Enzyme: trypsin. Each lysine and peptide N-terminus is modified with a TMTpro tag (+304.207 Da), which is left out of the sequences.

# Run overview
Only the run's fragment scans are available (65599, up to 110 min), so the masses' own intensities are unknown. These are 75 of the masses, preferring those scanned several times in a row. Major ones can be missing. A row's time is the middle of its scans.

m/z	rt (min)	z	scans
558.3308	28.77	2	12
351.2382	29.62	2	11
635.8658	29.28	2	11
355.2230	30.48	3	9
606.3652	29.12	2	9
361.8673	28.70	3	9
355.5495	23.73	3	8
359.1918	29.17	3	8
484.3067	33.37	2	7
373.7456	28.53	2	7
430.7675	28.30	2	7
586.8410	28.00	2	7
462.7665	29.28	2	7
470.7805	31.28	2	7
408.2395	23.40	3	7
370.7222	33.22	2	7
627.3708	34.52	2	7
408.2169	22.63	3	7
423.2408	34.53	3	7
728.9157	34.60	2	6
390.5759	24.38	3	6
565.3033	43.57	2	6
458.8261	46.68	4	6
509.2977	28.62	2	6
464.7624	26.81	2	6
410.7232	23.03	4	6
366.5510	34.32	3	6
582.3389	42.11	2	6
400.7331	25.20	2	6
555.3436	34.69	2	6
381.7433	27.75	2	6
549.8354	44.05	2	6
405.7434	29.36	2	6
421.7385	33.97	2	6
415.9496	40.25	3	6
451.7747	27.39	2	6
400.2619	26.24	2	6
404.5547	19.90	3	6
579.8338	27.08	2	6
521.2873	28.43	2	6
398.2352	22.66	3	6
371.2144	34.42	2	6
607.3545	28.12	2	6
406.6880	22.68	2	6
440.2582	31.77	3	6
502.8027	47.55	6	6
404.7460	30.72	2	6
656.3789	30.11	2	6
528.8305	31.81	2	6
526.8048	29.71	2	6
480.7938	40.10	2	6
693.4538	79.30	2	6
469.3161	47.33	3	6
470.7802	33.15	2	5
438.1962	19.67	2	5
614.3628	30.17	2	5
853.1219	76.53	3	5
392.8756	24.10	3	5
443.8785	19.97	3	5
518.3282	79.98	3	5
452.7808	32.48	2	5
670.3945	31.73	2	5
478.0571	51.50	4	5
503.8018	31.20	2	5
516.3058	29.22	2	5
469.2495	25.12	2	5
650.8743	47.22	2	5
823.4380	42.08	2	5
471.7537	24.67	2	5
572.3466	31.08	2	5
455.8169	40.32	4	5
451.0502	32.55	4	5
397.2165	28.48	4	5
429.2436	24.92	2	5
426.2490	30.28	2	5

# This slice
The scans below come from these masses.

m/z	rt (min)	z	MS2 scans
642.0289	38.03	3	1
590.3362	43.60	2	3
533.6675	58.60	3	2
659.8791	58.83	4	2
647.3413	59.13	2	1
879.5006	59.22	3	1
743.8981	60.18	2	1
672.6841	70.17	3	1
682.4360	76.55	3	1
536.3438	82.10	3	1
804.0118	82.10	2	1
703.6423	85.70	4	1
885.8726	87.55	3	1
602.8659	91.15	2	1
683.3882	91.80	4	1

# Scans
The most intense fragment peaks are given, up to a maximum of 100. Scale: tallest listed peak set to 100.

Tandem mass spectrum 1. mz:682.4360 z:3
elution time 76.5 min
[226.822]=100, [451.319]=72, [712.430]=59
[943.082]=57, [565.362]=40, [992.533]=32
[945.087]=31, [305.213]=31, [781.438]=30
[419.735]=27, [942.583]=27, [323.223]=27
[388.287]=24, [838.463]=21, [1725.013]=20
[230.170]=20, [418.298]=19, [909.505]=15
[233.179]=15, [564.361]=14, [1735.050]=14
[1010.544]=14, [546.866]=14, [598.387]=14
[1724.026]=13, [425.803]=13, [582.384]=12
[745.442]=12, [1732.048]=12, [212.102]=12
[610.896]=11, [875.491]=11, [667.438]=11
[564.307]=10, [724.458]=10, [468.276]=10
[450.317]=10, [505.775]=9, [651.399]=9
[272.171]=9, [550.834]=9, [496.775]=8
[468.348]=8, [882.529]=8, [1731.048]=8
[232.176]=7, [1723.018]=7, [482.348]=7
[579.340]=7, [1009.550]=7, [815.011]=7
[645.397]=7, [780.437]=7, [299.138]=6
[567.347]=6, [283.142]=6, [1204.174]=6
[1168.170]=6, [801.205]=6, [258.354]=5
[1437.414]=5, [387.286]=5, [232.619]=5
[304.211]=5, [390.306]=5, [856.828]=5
Annotated peaks:
- y(1), 451.319
- y(2), 598.387
- y(3), 712.430
- y(5), 882.529
- b(1), 418.298
- b(2)^2, 425.803
- b(3)^2, 482.348
- b(4)^2, 546.866
- b(5)^2, 582.384
- b(6)^2, 610.896
- b(7)^2, 667.438
- b(8)^2, 724.458
- a(1), 390.306
- cleaved tag, 305.213
Assignment: LKIEAGLNFK (confidence 0.99)
Probably co-isolated: YVDVGATYYFNK/3 at m/z 683.37, with y(2) 565.362, b(2) 567.347, b(4) 781.438, b(5) 838.463, y(4) 875.491, b(7) 1010.544

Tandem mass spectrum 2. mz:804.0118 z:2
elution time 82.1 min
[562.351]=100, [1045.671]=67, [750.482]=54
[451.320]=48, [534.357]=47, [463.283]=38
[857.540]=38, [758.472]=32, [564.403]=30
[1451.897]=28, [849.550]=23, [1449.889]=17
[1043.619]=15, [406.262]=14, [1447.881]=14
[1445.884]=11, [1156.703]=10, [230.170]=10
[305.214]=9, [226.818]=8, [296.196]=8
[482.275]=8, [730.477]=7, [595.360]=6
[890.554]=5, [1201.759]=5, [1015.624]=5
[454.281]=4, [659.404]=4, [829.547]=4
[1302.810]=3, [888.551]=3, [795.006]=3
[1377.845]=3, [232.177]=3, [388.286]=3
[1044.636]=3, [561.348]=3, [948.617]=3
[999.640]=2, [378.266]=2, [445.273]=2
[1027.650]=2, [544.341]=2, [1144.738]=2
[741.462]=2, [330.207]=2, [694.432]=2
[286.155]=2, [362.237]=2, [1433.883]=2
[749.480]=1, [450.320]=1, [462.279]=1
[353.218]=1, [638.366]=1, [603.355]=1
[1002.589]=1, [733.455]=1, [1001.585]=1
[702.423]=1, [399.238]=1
Annotated peaks:
- y(1), 451.320
- y(2), 564.403
- y(3), 750.482
- y(4), 849.550
- y(5), 948.617
- y(6), 1045.671
- y(7), 1144.738
- y(8), 1201.759
- b(1), 406.262
- b(2), 463.283
- b(3), 562.351
- b(4), 659.404
- b(5), 758.472
- b(6), 857.540
- b(7), 1043.619
- b(8), 1156.703
- y(3)-17, 733.455
- b(2)-18, 445.273
- b(3)-18, 544.341
- a(1), 378.266
- a(3), 534.357
- a(5), 730.477
- a(6), 829.547
- a(7), 1015.624
- parent-18^2, 795.006
- int(VW), 286.155
- int(VPV), 296.196
- int(GVPV), 353.218
- int(VWI), 399.238
- int(PVVW), 482.275
- int(PVVWI), 595.360
- cleaved tag, 305.214
Assignment: TGVPVVWIK (confidence 0.99)

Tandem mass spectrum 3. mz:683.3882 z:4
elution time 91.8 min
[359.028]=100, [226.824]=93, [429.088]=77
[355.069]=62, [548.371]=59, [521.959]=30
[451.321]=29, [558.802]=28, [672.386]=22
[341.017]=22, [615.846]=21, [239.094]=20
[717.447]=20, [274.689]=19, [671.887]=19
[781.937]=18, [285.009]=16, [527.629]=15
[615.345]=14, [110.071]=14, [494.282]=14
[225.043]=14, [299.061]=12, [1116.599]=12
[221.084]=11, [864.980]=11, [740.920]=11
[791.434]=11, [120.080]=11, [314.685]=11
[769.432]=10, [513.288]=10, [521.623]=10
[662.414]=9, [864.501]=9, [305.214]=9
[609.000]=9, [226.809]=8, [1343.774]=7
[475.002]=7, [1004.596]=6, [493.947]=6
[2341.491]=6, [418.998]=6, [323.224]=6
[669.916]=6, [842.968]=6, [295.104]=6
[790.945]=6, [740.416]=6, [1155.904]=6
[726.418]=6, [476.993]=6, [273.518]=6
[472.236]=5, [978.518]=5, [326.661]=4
Annotated peaks:
- y(1), 451.321
- y(2), 548.371
- y(2)^2, 274.689
- y(3), 662.414
- b(4), 717.447
- b(7), 1116.599
- b(7)^2, 558.802
- b(8)^2, 615.345
- b(9)^2, 671.887
- b(10)^2, 740.416
- b(10)^3, 493.947
- b(11)^2, 790.945
- b(11)^3, 527.629
- b(13)^3, 609.000
- b(14)^2, 978.518
- b(11)-18^2, 781.937
- imm H, 110.071
- imm F, 120.080
- cleaved tag, 305.214
- b(8)^2 M+1, 615.846
- b(9)^2 M+1, 672.386
Assignment: LVAEFHDLIHTFPMLNPK (confidence 0.99)

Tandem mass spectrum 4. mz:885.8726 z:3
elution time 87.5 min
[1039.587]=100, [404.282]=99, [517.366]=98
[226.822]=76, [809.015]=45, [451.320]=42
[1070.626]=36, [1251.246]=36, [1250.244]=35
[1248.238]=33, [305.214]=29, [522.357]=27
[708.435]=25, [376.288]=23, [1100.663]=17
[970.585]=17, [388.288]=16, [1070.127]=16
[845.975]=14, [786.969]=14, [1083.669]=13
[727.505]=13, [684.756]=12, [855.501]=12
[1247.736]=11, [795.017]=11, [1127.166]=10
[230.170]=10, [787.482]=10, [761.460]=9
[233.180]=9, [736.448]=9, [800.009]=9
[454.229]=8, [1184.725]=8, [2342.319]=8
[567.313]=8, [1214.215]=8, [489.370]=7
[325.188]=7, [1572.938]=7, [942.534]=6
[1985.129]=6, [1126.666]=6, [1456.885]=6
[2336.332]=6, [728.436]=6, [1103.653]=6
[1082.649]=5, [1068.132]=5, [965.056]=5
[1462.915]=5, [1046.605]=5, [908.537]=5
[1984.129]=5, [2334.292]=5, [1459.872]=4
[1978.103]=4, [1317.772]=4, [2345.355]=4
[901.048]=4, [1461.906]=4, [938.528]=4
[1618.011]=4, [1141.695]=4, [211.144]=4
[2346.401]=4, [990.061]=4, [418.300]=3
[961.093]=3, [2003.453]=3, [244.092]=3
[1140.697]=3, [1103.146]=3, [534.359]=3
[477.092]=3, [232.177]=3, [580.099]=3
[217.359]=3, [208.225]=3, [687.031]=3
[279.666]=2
Annotated peaks:
- y(1), 451.320
- y(2), 522.357
- y(3), 708.435
- y(4), 855.501
- y(5), 942.534
- y(6), 1039.587
- y(7)^2, 736.448
- y(8), 1572.938
- y(8)^2, 786.969
- y(11)^2, 965.056
- y(13)^2, 1070.127
- y(14)^2, 1126.666
- b(1), 404.282
- b(2), 517.366
- b(4), 727.505
- b(6), 970.585
- b(7), 1083.669
- b(8), 1184.725
- b(9)^2, 809.015
- b(11)^2, 901.048
- b(14)^2, 1103.146
- b(9)-18^2, 800.009
- a(1), 376.288
- a(2), 489.370
- int(LP), 211.144
- int(NE), 244.092
- int(PLN), 325.188
- int(PLNE), 454.229
- int(TK), 534.359
- int(PLNEI), 567.313
- cleaved tag, 305.214
- y(13)^2 M+1, 1070.626
- b(14)^2 M+1, 1103.653
- y(14)^2 M+1, 1127.166
Assignment: VLPLNEITKPSFWAK (confidence 0.99)

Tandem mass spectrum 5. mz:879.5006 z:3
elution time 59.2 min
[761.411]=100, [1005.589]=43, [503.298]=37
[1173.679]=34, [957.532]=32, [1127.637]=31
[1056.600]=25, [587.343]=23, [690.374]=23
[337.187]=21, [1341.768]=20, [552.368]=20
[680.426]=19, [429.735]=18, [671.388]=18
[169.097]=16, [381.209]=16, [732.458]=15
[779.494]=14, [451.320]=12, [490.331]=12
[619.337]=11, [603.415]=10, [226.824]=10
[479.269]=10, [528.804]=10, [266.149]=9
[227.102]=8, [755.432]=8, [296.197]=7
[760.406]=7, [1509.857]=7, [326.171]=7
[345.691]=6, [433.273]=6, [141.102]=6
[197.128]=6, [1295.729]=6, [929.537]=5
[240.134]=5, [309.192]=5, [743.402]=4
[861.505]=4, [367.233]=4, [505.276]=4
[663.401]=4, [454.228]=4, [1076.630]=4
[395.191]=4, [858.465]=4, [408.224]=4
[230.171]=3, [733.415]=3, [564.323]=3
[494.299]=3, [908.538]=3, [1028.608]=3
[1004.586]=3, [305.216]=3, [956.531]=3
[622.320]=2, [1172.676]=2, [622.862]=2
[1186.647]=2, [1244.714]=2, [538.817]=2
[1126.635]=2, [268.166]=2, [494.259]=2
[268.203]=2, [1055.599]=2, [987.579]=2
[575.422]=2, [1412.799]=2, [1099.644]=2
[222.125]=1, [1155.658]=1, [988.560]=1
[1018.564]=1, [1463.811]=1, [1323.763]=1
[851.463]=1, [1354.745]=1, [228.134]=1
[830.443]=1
Annotated peaks:
- y(1), 451.320
- y(2), 552.368
- y(3), 680.426
- y(4), 779.494
- y(5), 908.538
- y(6), 1005.589
- y(6)^2, 503.298
- y(7), 1076.630
- y(7)^2, 538.817
- y(8), 1173.679
- y(8)^2, 587.343
- y(9), 1244.714
- y(9)^2, 622.862
- y(10), 1341.768
- y(10)^2, 671.388
- y(11), 1412.799
- y(12), 1509.857
- y(12)^2, 755.432
- b(1), 433.273
- b(3), 619.337
- b(4), 690.374
- b(5), 761.411
- b(6), 858.465
- b(7), 957.532
- b(8), 1056.600
- b(9), 1127.637
- b(11), 1295.729
- b(13), 1463.811
- y(3)-17, 663.401
- y(6)-18, 987.579
- y(6)-17, 988.560
- y(10)-18, 1323.763
- y(16)-18^2, 929.537
- b(5)-18, 743.402
- a(5), 733.415
- a(8), 1028.608
- a(9), 1099.644
- int(AP-28), 141.102
- int(AP), 169.097
- int(PV), 197.128
- int(PE), 227.102
- int(VQ), 228.134
- int(AAP), 240.134
- int(PAP), 266.149
- int(APV), 268.166
- int(PVV), 296.197
- int(PEV), 326.171
- int(APAP), 337.187
- int(APVV), 367.233
- int(PAPE), 395.191
- int(PEVQ), 454.228
- int(PAPEV), 494.259
- int(PAPAPA), 505.276
- int(PAPEVQ), 622.320
- cleaved tag, 305.216
Assignment: QGEAAPVVAPAPAPAPEVQTK (confidence 0.99)

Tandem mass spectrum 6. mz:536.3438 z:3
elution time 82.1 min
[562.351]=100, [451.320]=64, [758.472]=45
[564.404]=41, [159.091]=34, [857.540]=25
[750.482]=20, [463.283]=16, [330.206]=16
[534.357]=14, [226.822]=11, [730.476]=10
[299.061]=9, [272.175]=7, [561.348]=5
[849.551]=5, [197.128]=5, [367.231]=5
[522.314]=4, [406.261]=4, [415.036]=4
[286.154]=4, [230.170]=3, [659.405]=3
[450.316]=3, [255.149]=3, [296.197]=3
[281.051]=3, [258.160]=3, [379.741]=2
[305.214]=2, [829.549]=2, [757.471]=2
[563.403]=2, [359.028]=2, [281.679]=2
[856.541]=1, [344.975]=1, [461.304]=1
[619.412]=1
Same neutral mass as scan 2, at another charge and at about the same time. Recurring here: scan 2's b(3), b(4), b(5), b(6), y(1), y(2), y(3) and y(4).
Annotated peaks:
- y(1), 451.320
- y(2), 564.404
- y(3), 750.482
- y(4), 849.551
- b(1), 406.261
- b(2), 463.283
- b(3), 562.351
- b(4), 659.405
- b(5), 758.472
- b(6), 857.540
- y(3)-17^2, 367.231
- a(3), 534.357
- a(5), 730.476
- a(6), 829.549
- int(VP), 197.128
- int(VW-28), 258.160
- int(VW), 286.154
- int(VPV), 296.197
- imm W, 159.091
- cleaved tag, 305.214
Assignment: TGVPVVWIK (confidence 0.99)

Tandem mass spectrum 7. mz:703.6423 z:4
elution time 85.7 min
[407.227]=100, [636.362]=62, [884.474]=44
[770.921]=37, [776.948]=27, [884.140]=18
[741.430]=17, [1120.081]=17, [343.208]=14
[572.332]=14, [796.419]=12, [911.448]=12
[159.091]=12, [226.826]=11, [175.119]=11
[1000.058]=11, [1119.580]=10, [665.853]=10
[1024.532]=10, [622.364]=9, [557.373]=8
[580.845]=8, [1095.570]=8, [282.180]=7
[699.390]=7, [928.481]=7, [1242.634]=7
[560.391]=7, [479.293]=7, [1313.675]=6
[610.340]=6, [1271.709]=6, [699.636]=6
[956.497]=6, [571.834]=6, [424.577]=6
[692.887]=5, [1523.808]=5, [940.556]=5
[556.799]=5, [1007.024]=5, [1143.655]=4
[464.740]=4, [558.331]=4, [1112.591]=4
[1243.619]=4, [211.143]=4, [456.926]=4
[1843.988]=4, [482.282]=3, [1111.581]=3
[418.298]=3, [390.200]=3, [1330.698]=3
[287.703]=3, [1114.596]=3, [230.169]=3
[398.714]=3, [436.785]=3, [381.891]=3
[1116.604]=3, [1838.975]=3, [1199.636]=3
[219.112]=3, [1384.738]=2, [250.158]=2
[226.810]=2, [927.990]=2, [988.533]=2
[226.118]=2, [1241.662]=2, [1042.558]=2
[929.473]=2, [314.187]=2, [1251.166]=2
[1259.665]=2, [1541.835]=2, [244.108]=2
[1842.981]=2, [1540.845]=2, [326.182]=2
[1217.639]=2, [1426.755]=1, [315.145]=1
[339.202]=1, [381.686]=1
Annotated peaks:
- y(1), 175.119
- y(3), 343.208
- y(4)^2, 250.158
- y(5)^2, 314.187
- y(6)^2, 407.227
- y(7), 928.481
- y(7)^2, 464.740
- y(9), 1112.591
- y(9)^2, 556.799
- y(10), 1259.665
- y(11), 1330.698
- y(11)^2, 665.853
- y(13), 1540.845
- y(13)^2, 770.921
- y(15)^2, 927.990
- y(16)^2, 956.497
- y(17)^2, 1007.024
- y(19)^2, 1119.580
- b(1), 418.298
- b(2)^2, 287.703
- b(6)^2, 479.293
- b(7), 1143.655
- b(7)^2, 572.332
- b(8), 1271.709
- b(8)^2, 636.362
- b(10)^2, 741.430
- b(11)^2, 776.948
- b(15)^2, 1000.058
- y(3)-17, 326.182
- y(4)-17, 482.282
- y(5)-17, 610.340
- y(6)-17, 796.419
- y(6)-17^2, 398.714
- y(7)-17, 911.448
- y(8)-17, 1024.532
- y(9)-17, 1095.570
- y(10)-18, 1241.662
- y(10)-17, 1242.634
- y(11)-17, 1313.675
- y(12)-17, 1426.755
- y(13)-17, 1523.808
- b(2)-17, 557.373
- b(6)-17, 940.556
- parent-17^4, 699.390
- int(PL), 211.143
- int(AF), 219.112
- int(PQ), 226.118
- int(GW), 244.108
- int(PLA), 282.180
- int(WQ), 315.145
- int(QPL), 339.202
- imm W, 159.091
- parent-17^4 M+1, 699.636
- y(19)^2 M+1, 1120.081
Assignment: LRPQTGWQPLAFALDWQRPAR (confidence 0.99)

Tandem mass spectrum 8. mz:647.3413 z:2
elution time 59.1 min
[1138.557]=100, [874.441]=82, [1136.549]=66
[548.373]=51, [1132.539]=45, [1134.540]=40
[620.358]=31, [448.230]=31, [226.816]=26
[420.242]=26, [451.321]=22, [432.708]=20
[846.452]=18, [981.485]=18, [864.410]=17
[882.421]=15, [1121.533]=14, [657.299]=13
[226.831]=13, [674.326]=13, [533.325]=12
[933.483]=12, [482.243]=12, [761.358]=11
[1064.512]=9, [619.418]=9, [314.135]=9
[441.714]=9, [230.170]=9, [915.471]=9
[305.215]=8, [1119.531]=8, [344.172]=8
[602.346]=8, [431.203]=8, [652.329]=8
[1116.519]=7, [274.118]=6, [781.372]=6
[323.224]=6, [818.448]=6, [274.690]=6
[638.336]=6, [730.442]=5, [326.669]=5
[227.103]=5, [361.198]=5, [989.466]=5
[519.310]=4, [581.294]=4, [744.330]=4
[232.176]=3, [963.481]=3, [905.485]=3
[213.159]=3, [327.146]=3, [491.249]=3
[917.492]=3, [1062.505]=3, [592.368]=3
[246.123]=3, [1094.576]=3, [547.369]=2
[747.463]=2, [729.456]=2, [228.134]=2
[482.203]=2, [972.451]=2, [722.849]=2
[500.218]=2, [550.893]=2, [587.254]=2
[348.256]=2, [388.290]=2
Annotated peaks:
- y(2), 361.198
- y(3), 448.230
- y(5), 674.326
- y(6), 761.358
- y(7), 874.441
- b(1), 420.242
- b(2), 533.325
- b(3), 620.358
- b(5), 846.452
- b(6), 933.483
- y(2)-17, 344.172
- y(3)-17, 431.203
- y(5)-17, 657.299
- y(6)-17, 744.330
- b(3)-18, 602.346
- b(6)-18, 915.471
- a(3), 592.368
- a(6), 905.485
- parent-18^2, 638.336
- int(SPE), 314.135
- cleaved tag, 305.215
Assignment: DLSPESWR (confidence 0.98)

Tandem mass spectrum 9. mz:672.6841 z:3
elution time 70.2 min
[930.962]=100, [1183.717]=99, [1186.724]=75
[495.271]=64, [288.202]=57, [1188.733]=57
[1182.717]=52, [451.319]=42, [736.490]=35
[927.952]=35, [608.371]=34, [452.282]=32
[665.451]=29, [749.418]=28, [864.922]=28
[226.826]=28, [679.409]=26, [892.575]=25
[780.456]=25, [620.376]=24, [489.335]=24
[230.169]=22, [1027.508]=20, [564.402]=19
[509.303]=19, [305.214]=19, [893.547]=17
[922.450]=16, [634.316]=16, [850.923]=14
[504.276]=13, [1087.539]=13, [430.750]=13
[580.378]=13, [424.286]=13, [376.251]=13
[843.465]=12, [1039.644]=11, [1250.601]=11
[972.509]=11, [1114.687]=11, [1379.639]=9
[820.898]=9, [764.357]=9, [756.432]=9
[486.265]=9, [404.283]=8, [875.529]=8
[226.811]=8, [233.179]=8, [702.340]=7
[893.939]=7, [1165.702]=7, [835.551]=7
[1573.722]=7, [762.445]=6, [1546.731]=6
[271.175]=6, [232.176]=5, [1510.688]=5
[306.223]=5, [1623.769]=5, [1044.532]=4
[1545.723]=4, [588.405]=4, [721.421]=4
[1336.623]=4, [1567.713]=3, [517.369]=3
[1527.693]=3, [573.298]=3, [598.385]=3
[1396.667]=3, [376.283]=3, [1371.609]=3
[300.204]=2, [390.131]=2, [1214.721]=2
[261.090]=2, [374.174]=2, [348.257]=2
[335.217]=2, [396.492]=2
Annotated peaks:
- y(2), 288.202
- y(4), 504.276
- y(7)^2, 430.750
- y(8)^2, 495.271
- y(10)^2, 634.316
- y(11), 1396.667
- y(12)^2, 764.357
- y(13)^2, 820.898
- b(1), 376.251
- b(2), 489.335
- b(3), 620.376
- b(4), 749.418
- b(6), 1027.508
- b(12)^2, 864.922
- y(2)-17, 271.175
- y(4)-18, 486.265
- y(6)-17, 756.432
- y(7)-17, 843.465
- y(8)-17, 972.509
- y(9)-17, 1087.539
- y(10)-17, 1250.601
- y(11)-17, 1379.639
- y(12)-17, 1510.688
- y(13)-17, 1623.769
- a(1), 348.257
- a(4), 721.421
- int(LME), 374.174
- cleaved tag, 305.214
Assignment: ALMEYDESLRSELR (confidence 0.99)

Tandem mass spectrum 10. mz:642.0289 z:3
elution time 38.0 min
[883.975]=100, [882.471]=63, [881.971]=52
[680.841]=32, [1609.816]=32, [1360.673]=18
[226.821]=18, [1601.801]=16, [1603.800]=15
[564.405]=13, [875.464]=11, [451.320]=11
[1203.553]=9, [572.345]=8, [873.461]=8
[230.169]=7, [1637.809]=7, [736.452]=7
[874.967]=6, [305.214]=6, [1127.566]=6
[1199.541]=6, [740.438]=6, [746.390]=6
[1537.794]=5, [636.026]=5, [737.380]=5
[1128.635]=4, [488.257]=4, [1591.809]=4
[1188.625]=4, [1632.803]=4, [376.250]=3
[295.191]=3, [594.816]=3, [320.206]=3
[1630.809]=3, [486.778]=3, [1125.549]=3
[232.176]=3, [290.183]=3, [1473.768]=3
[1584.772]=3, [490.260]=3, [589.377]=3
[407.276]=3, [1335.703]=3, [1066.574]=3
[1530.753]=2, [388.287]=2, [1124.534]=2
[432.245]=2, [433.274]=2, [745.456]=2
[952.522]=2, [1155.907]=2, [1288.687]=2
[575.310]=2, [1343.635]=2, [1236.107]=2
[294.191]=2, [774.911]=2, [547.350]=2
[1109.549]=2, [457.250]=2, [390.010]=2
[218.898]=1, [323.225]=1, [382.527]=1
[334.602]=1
Annotated peaks:
- y(1), 451.320
- y(2), 564.405
- y(4), 736.452
- y(6), 952.522
- y(7), 1066.574
- y(10), 1335.703
- y(12)^2, 774.911
- b(1), 376.250
- b(2), 433.274
- b(3), 589.377
- b(3)^2, 295.191
- b(7)^2, 486.778
- b(9), 1188.625
- b(9)^2, 594.816
- b(11), 1360.673
- b(11)^2, 680.841
- b(12), 1473.768
- b(12)^2, 737.380
- y(8)-18^2, 575.310
- b(3)-17, 572.345
- b(5)-17, 740.438
- b(11)-17, 1343.635
- parent-18^3, 636.026
- cleaved tag, 305.214
Assignment: AGRPATNSEGDLK (confidence 0.99)

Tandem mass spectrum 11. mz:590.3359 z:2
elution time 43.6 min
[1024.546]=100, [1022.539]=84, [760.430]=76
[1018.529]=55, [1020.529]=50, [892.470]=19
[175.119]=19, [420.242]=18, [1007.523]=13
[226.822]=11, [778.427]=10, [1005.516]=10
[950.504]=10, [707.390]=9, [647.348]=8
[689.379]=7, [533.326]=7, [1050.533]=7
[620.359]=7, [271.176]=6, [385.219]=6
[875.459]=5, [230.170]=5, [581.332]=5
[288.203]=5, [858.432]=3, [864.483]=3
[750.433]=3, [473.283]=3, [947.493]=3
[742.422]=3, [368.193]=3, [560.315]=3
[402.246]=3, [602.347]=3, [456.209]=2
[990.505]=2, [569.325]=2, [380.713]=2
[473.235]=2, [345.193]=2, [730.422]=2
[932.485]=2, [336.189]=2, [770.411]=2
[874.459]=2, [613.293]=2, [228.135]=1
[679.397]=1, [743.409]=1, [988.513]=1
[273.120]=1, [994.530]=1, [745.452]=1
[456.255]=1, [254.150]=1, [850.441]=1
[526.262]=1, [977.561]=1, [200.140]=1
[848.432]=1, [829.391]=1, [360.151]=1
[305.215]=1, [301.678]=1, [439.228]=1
Annotated peaks:
- y(1), 175.119
- y(2), 288.203
- y(3), 402.246
- y(4), 473.283
- y(5), 560.315
- y(6), 647.348
- y(7), 760.430
- b(1), 420.242
- b(2), 533.326
- b(3), 620.359
- b(4), 707.390
- b(5), 778.427
- b(6), 892.470
- y(2)-17, 271.176
- y(3)-17, 385.219
- y(4)-17, 456.255
- y(7)-18, 742.422
- y(7)-17, 743.409
- b(3)-18, 602.347
- b(4)-18, 689.379
- b(6)-18, 874.459
- a(4), 679.397
- a(5), 750.433
- parent-18^2, 581.332
- int(SAN), 273.120
- int(SSAN), 360.151
- cleaved tag, 305.215
Assignment: DISSANLR (confidence 0.99)

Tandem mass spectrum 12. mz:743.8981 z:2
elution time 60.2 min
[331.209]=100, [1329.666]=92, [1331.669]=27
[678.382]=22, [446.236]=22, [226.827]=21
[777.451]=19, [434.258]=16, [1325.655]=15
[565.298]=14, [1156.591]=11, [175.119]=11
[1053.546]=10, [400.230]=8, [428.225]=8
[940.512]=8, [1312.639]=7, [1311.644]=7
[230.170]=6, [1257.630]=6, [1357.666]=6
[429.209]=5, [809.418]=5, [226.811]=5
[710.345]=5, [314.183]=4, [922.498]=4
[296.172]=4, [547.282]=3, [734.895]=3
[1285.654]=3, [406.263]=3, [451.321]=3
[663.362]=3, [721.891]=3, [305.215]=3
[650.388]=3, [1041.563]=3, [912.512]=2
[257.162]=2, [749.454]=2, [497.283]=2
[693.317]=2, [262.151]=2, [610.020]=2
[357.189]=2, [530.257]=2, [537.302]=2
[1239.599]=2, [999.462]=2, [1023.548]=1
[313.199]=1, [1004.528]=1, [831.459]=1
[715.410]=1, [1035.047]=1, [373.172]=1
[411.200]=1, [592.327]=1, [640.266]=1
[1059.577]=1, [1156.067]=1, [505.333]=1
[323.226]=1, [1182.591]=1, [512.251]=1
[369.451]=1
Annotated peaks:
- y(1), 175.119
- y(3), 331.209
- y(4), 446.236
- y(5), 547.282
- y(6), 710.345
- y(7), 809.418
- y(8), 922.498
- y(9), 1053.546
- b(1), 434.258
- b(2), 565.298
- b(3), 678.382
- b(4), 777.451
- b(5), 940.512
- b(6), 1041.563
- b(7), 1156.591
- y(2)-17, 257.162
- y(3)-18, 313.199
- y(3)-17, 314.183
- y(4)-18, 428.225
- y(4)-17, 429.209
- y(5)-17, 530.257
- y(6)-17, 693.317
- b(6)-18, 1023.548
- a(1), 406.263
- a(2), 537.302
- a(3), 650.388
- a(4), 749.454
- parent-18^2, 734.895
- int(TN(+0.98)GV), 373.172
- cleaved tag, 305.215
Assignment: EMIVYTN(+0.98)GVR (confidence 0.99)

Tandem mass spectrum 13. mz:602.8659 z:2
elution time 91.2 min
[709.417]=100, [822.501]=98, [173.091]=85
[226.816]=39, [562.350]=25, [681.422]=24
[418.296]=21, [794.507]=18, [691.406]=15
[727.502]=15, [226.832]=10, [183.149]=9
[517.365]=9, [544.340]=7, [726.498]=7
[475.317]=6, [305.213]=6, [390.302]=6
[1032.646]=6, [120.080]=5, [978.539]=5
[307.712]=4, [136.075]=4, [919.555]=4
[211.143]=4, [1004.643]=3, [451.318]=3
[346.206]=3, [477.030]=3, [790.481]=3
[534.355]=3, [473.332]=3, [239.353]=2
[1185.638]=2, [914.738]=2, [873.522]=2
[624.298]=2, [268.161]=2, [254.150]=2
Annotated peaks:
- y(2), 173.091
- b(1), 418.296
- b(2), 475.317
- b(3), 562.350
- b(4), 709.417
- b(5), 822.501
- b(6), 919.555
- b(7), 1032.646
- b(3)-18, 544.340
- b(4)-18, 691.406
- a(1), 390.302
- a(3), 534.355
- a(4), 681.422
- a(5), 794.507
- a(7), 1004.643
- int(IP-28), 183.149
- int(IP), 211.143
- imm F, 120.080
- cleaved tag, 305.213
Assignment: IGSFIPIPG (confidence 0.99)

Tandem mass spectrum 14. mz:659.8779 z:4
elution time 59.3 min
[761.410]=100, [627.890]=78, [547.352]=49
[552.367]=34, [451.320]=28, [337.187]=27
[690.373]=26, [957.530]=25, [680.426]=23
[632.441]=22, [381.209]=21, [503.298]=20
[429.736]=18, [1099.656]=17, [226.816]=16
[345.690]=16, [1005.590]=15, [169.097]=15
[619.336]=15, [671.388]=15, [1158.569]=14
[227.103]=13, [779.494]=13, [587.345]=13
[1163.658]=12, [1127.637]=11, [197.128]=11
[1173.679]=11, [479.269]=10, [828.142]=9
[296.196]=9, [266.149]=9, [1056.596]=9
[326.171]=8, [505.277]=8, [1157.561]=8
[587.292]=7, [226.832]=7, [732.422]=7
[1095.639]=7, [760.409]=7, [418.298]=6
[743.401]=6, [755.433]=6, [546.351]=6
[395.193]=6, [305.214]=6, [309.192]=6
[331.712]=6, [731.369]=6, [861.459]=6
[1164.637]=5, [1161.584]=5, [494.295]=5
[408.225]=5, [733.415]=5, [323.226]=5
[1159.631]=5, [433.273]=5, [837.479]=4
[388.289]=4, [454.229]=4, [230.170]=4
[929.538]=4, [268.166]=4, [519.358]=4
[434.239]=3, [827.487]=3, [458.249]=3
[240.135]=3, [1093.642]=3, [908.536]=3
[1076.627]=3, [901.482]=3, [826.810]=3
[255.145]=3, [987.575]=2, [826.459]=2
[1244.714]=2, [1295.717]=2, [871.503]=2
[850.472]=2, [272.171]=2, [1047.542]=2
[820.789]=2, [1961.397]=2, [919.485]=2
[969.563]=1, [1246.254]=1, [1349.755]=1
The same neutral mass as scan 5, at another charge and at about the same time. The peaks in common include scan 5's y(6), y(6)^2, y(7), y(8), y(8)^2, y(9), y(10)^2 and y(12)^2.
Annotated peaks:
- y(1), 451.320
- y(2), 552.367
- y(3), 680.426
- y(4), 779.494
- y(5), 908.536
- y(6), 1005.590
- y(6)^2, 503.298
- y(7), 1076.627
- y(8), 1173.679
- y(8)^2, 587.345
- y(9), 1244.714
- y(10)^2, 671.388
- y(12)^2, 755.433
- b(1), 433.273
- b(3), 619.336
- b(4), 690.373
- b(5), 761.410
- b(7), 957.530
- b(8), 1056.596
- b(9), 1127.637
- b(11), 1295.717
- y(3)-18^2, 331.712
- y(6)-18, 987.575
- y(6)-18^2, 494.295
- y(16)-18^2, 929.538
- b(5)-18, 743.401
- a(5), 733.415
- int(AP), 169.097
- int(PV), 197.128
- int(PE), 227.103
- int(AAP), 240.135
- int(PAP), 266.149
- int(APV), 268.166
- int(PVV), 296.196
- int(PEV), 326.171
- int(APAP), 337.187
- int(PAPE), 395.193
- int(PAPAP), 434.239
- int(PEVQ), 454.229
- int(PAPAPA), 505.277
- cleaved tag, 305.214
Assignment: QGEAAPVVAPAPAPAPEVQTK (confidence 0.99)

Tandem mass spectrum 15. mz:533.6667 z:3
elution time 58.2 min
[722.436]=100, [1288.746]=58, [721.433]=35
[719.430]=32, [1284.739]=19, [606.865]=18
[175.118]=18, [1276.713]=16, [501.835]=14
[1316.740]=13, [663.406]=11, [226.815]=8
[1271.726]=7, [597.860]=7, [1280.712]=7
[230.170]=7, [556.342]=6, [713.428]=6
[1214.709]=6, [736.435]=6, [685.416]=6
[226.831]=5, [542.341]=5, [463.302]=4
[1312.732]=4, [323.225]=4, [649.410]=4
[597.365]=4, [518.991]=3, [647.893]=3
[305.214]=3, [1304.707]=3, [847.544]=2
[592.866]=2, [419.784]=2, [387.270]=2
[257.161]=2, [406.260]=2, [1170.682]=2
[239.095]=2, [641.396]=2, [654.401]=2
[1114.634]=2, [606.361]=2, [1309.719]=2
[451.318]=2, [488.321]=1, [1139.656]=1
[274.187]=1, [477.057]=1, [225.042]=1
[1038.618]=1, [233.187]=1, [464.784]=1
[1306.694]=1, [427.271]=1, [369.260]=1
Annotated peaks:
- y(1), 175.118
- y(2), 274.187
- y(3), 387.270
- y(4), 488.321
- y(7)^2, 597.365
- b(1), 406.260
- b(2)^2, 419.784
- b(3)^2, 463.302
- b(4)^2, 556.342
- b(5)^2, 606.865
- b(6)^2, 663.406
- y(2)-17, 257.161
- y(3)-18, 369.260
- b(5)-18^2, 597.860
- b(6)-18^2, 654.401
- cleaved tag, 305.214
Assignment: TKSWTLVR (confidence 0.99)

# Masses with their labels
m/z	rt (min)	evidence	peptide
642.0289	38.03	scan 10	AGRPATNSEGDLK
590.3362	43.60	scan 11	DISSANLR
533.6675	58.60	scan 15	TKSWTLVR
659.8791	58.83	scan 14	QGEAAPVVAPAPAPAPEVQTK
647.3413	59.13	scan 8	DLSPESWR
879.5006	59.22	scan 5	QGEAAPVVAPAPAPAPEVQTK
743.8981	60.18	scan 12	EMIVYTN(+0.98)GVR
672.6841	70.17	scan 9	ALMEYDESLRSELR
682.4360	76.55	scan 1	LKIEAGLNFK
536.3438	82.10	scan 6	TGVPVVWIK
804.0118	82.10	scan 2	TGVPVVWIK
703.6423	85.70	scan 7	LRPQTGWQPLAFALDWQRPAR
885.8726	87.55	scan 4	VLPLNEITKPSFWAK
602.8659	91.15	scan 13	IGSFIPIPG
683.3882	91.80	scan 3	LVAEFHDLIHTFPMLNPK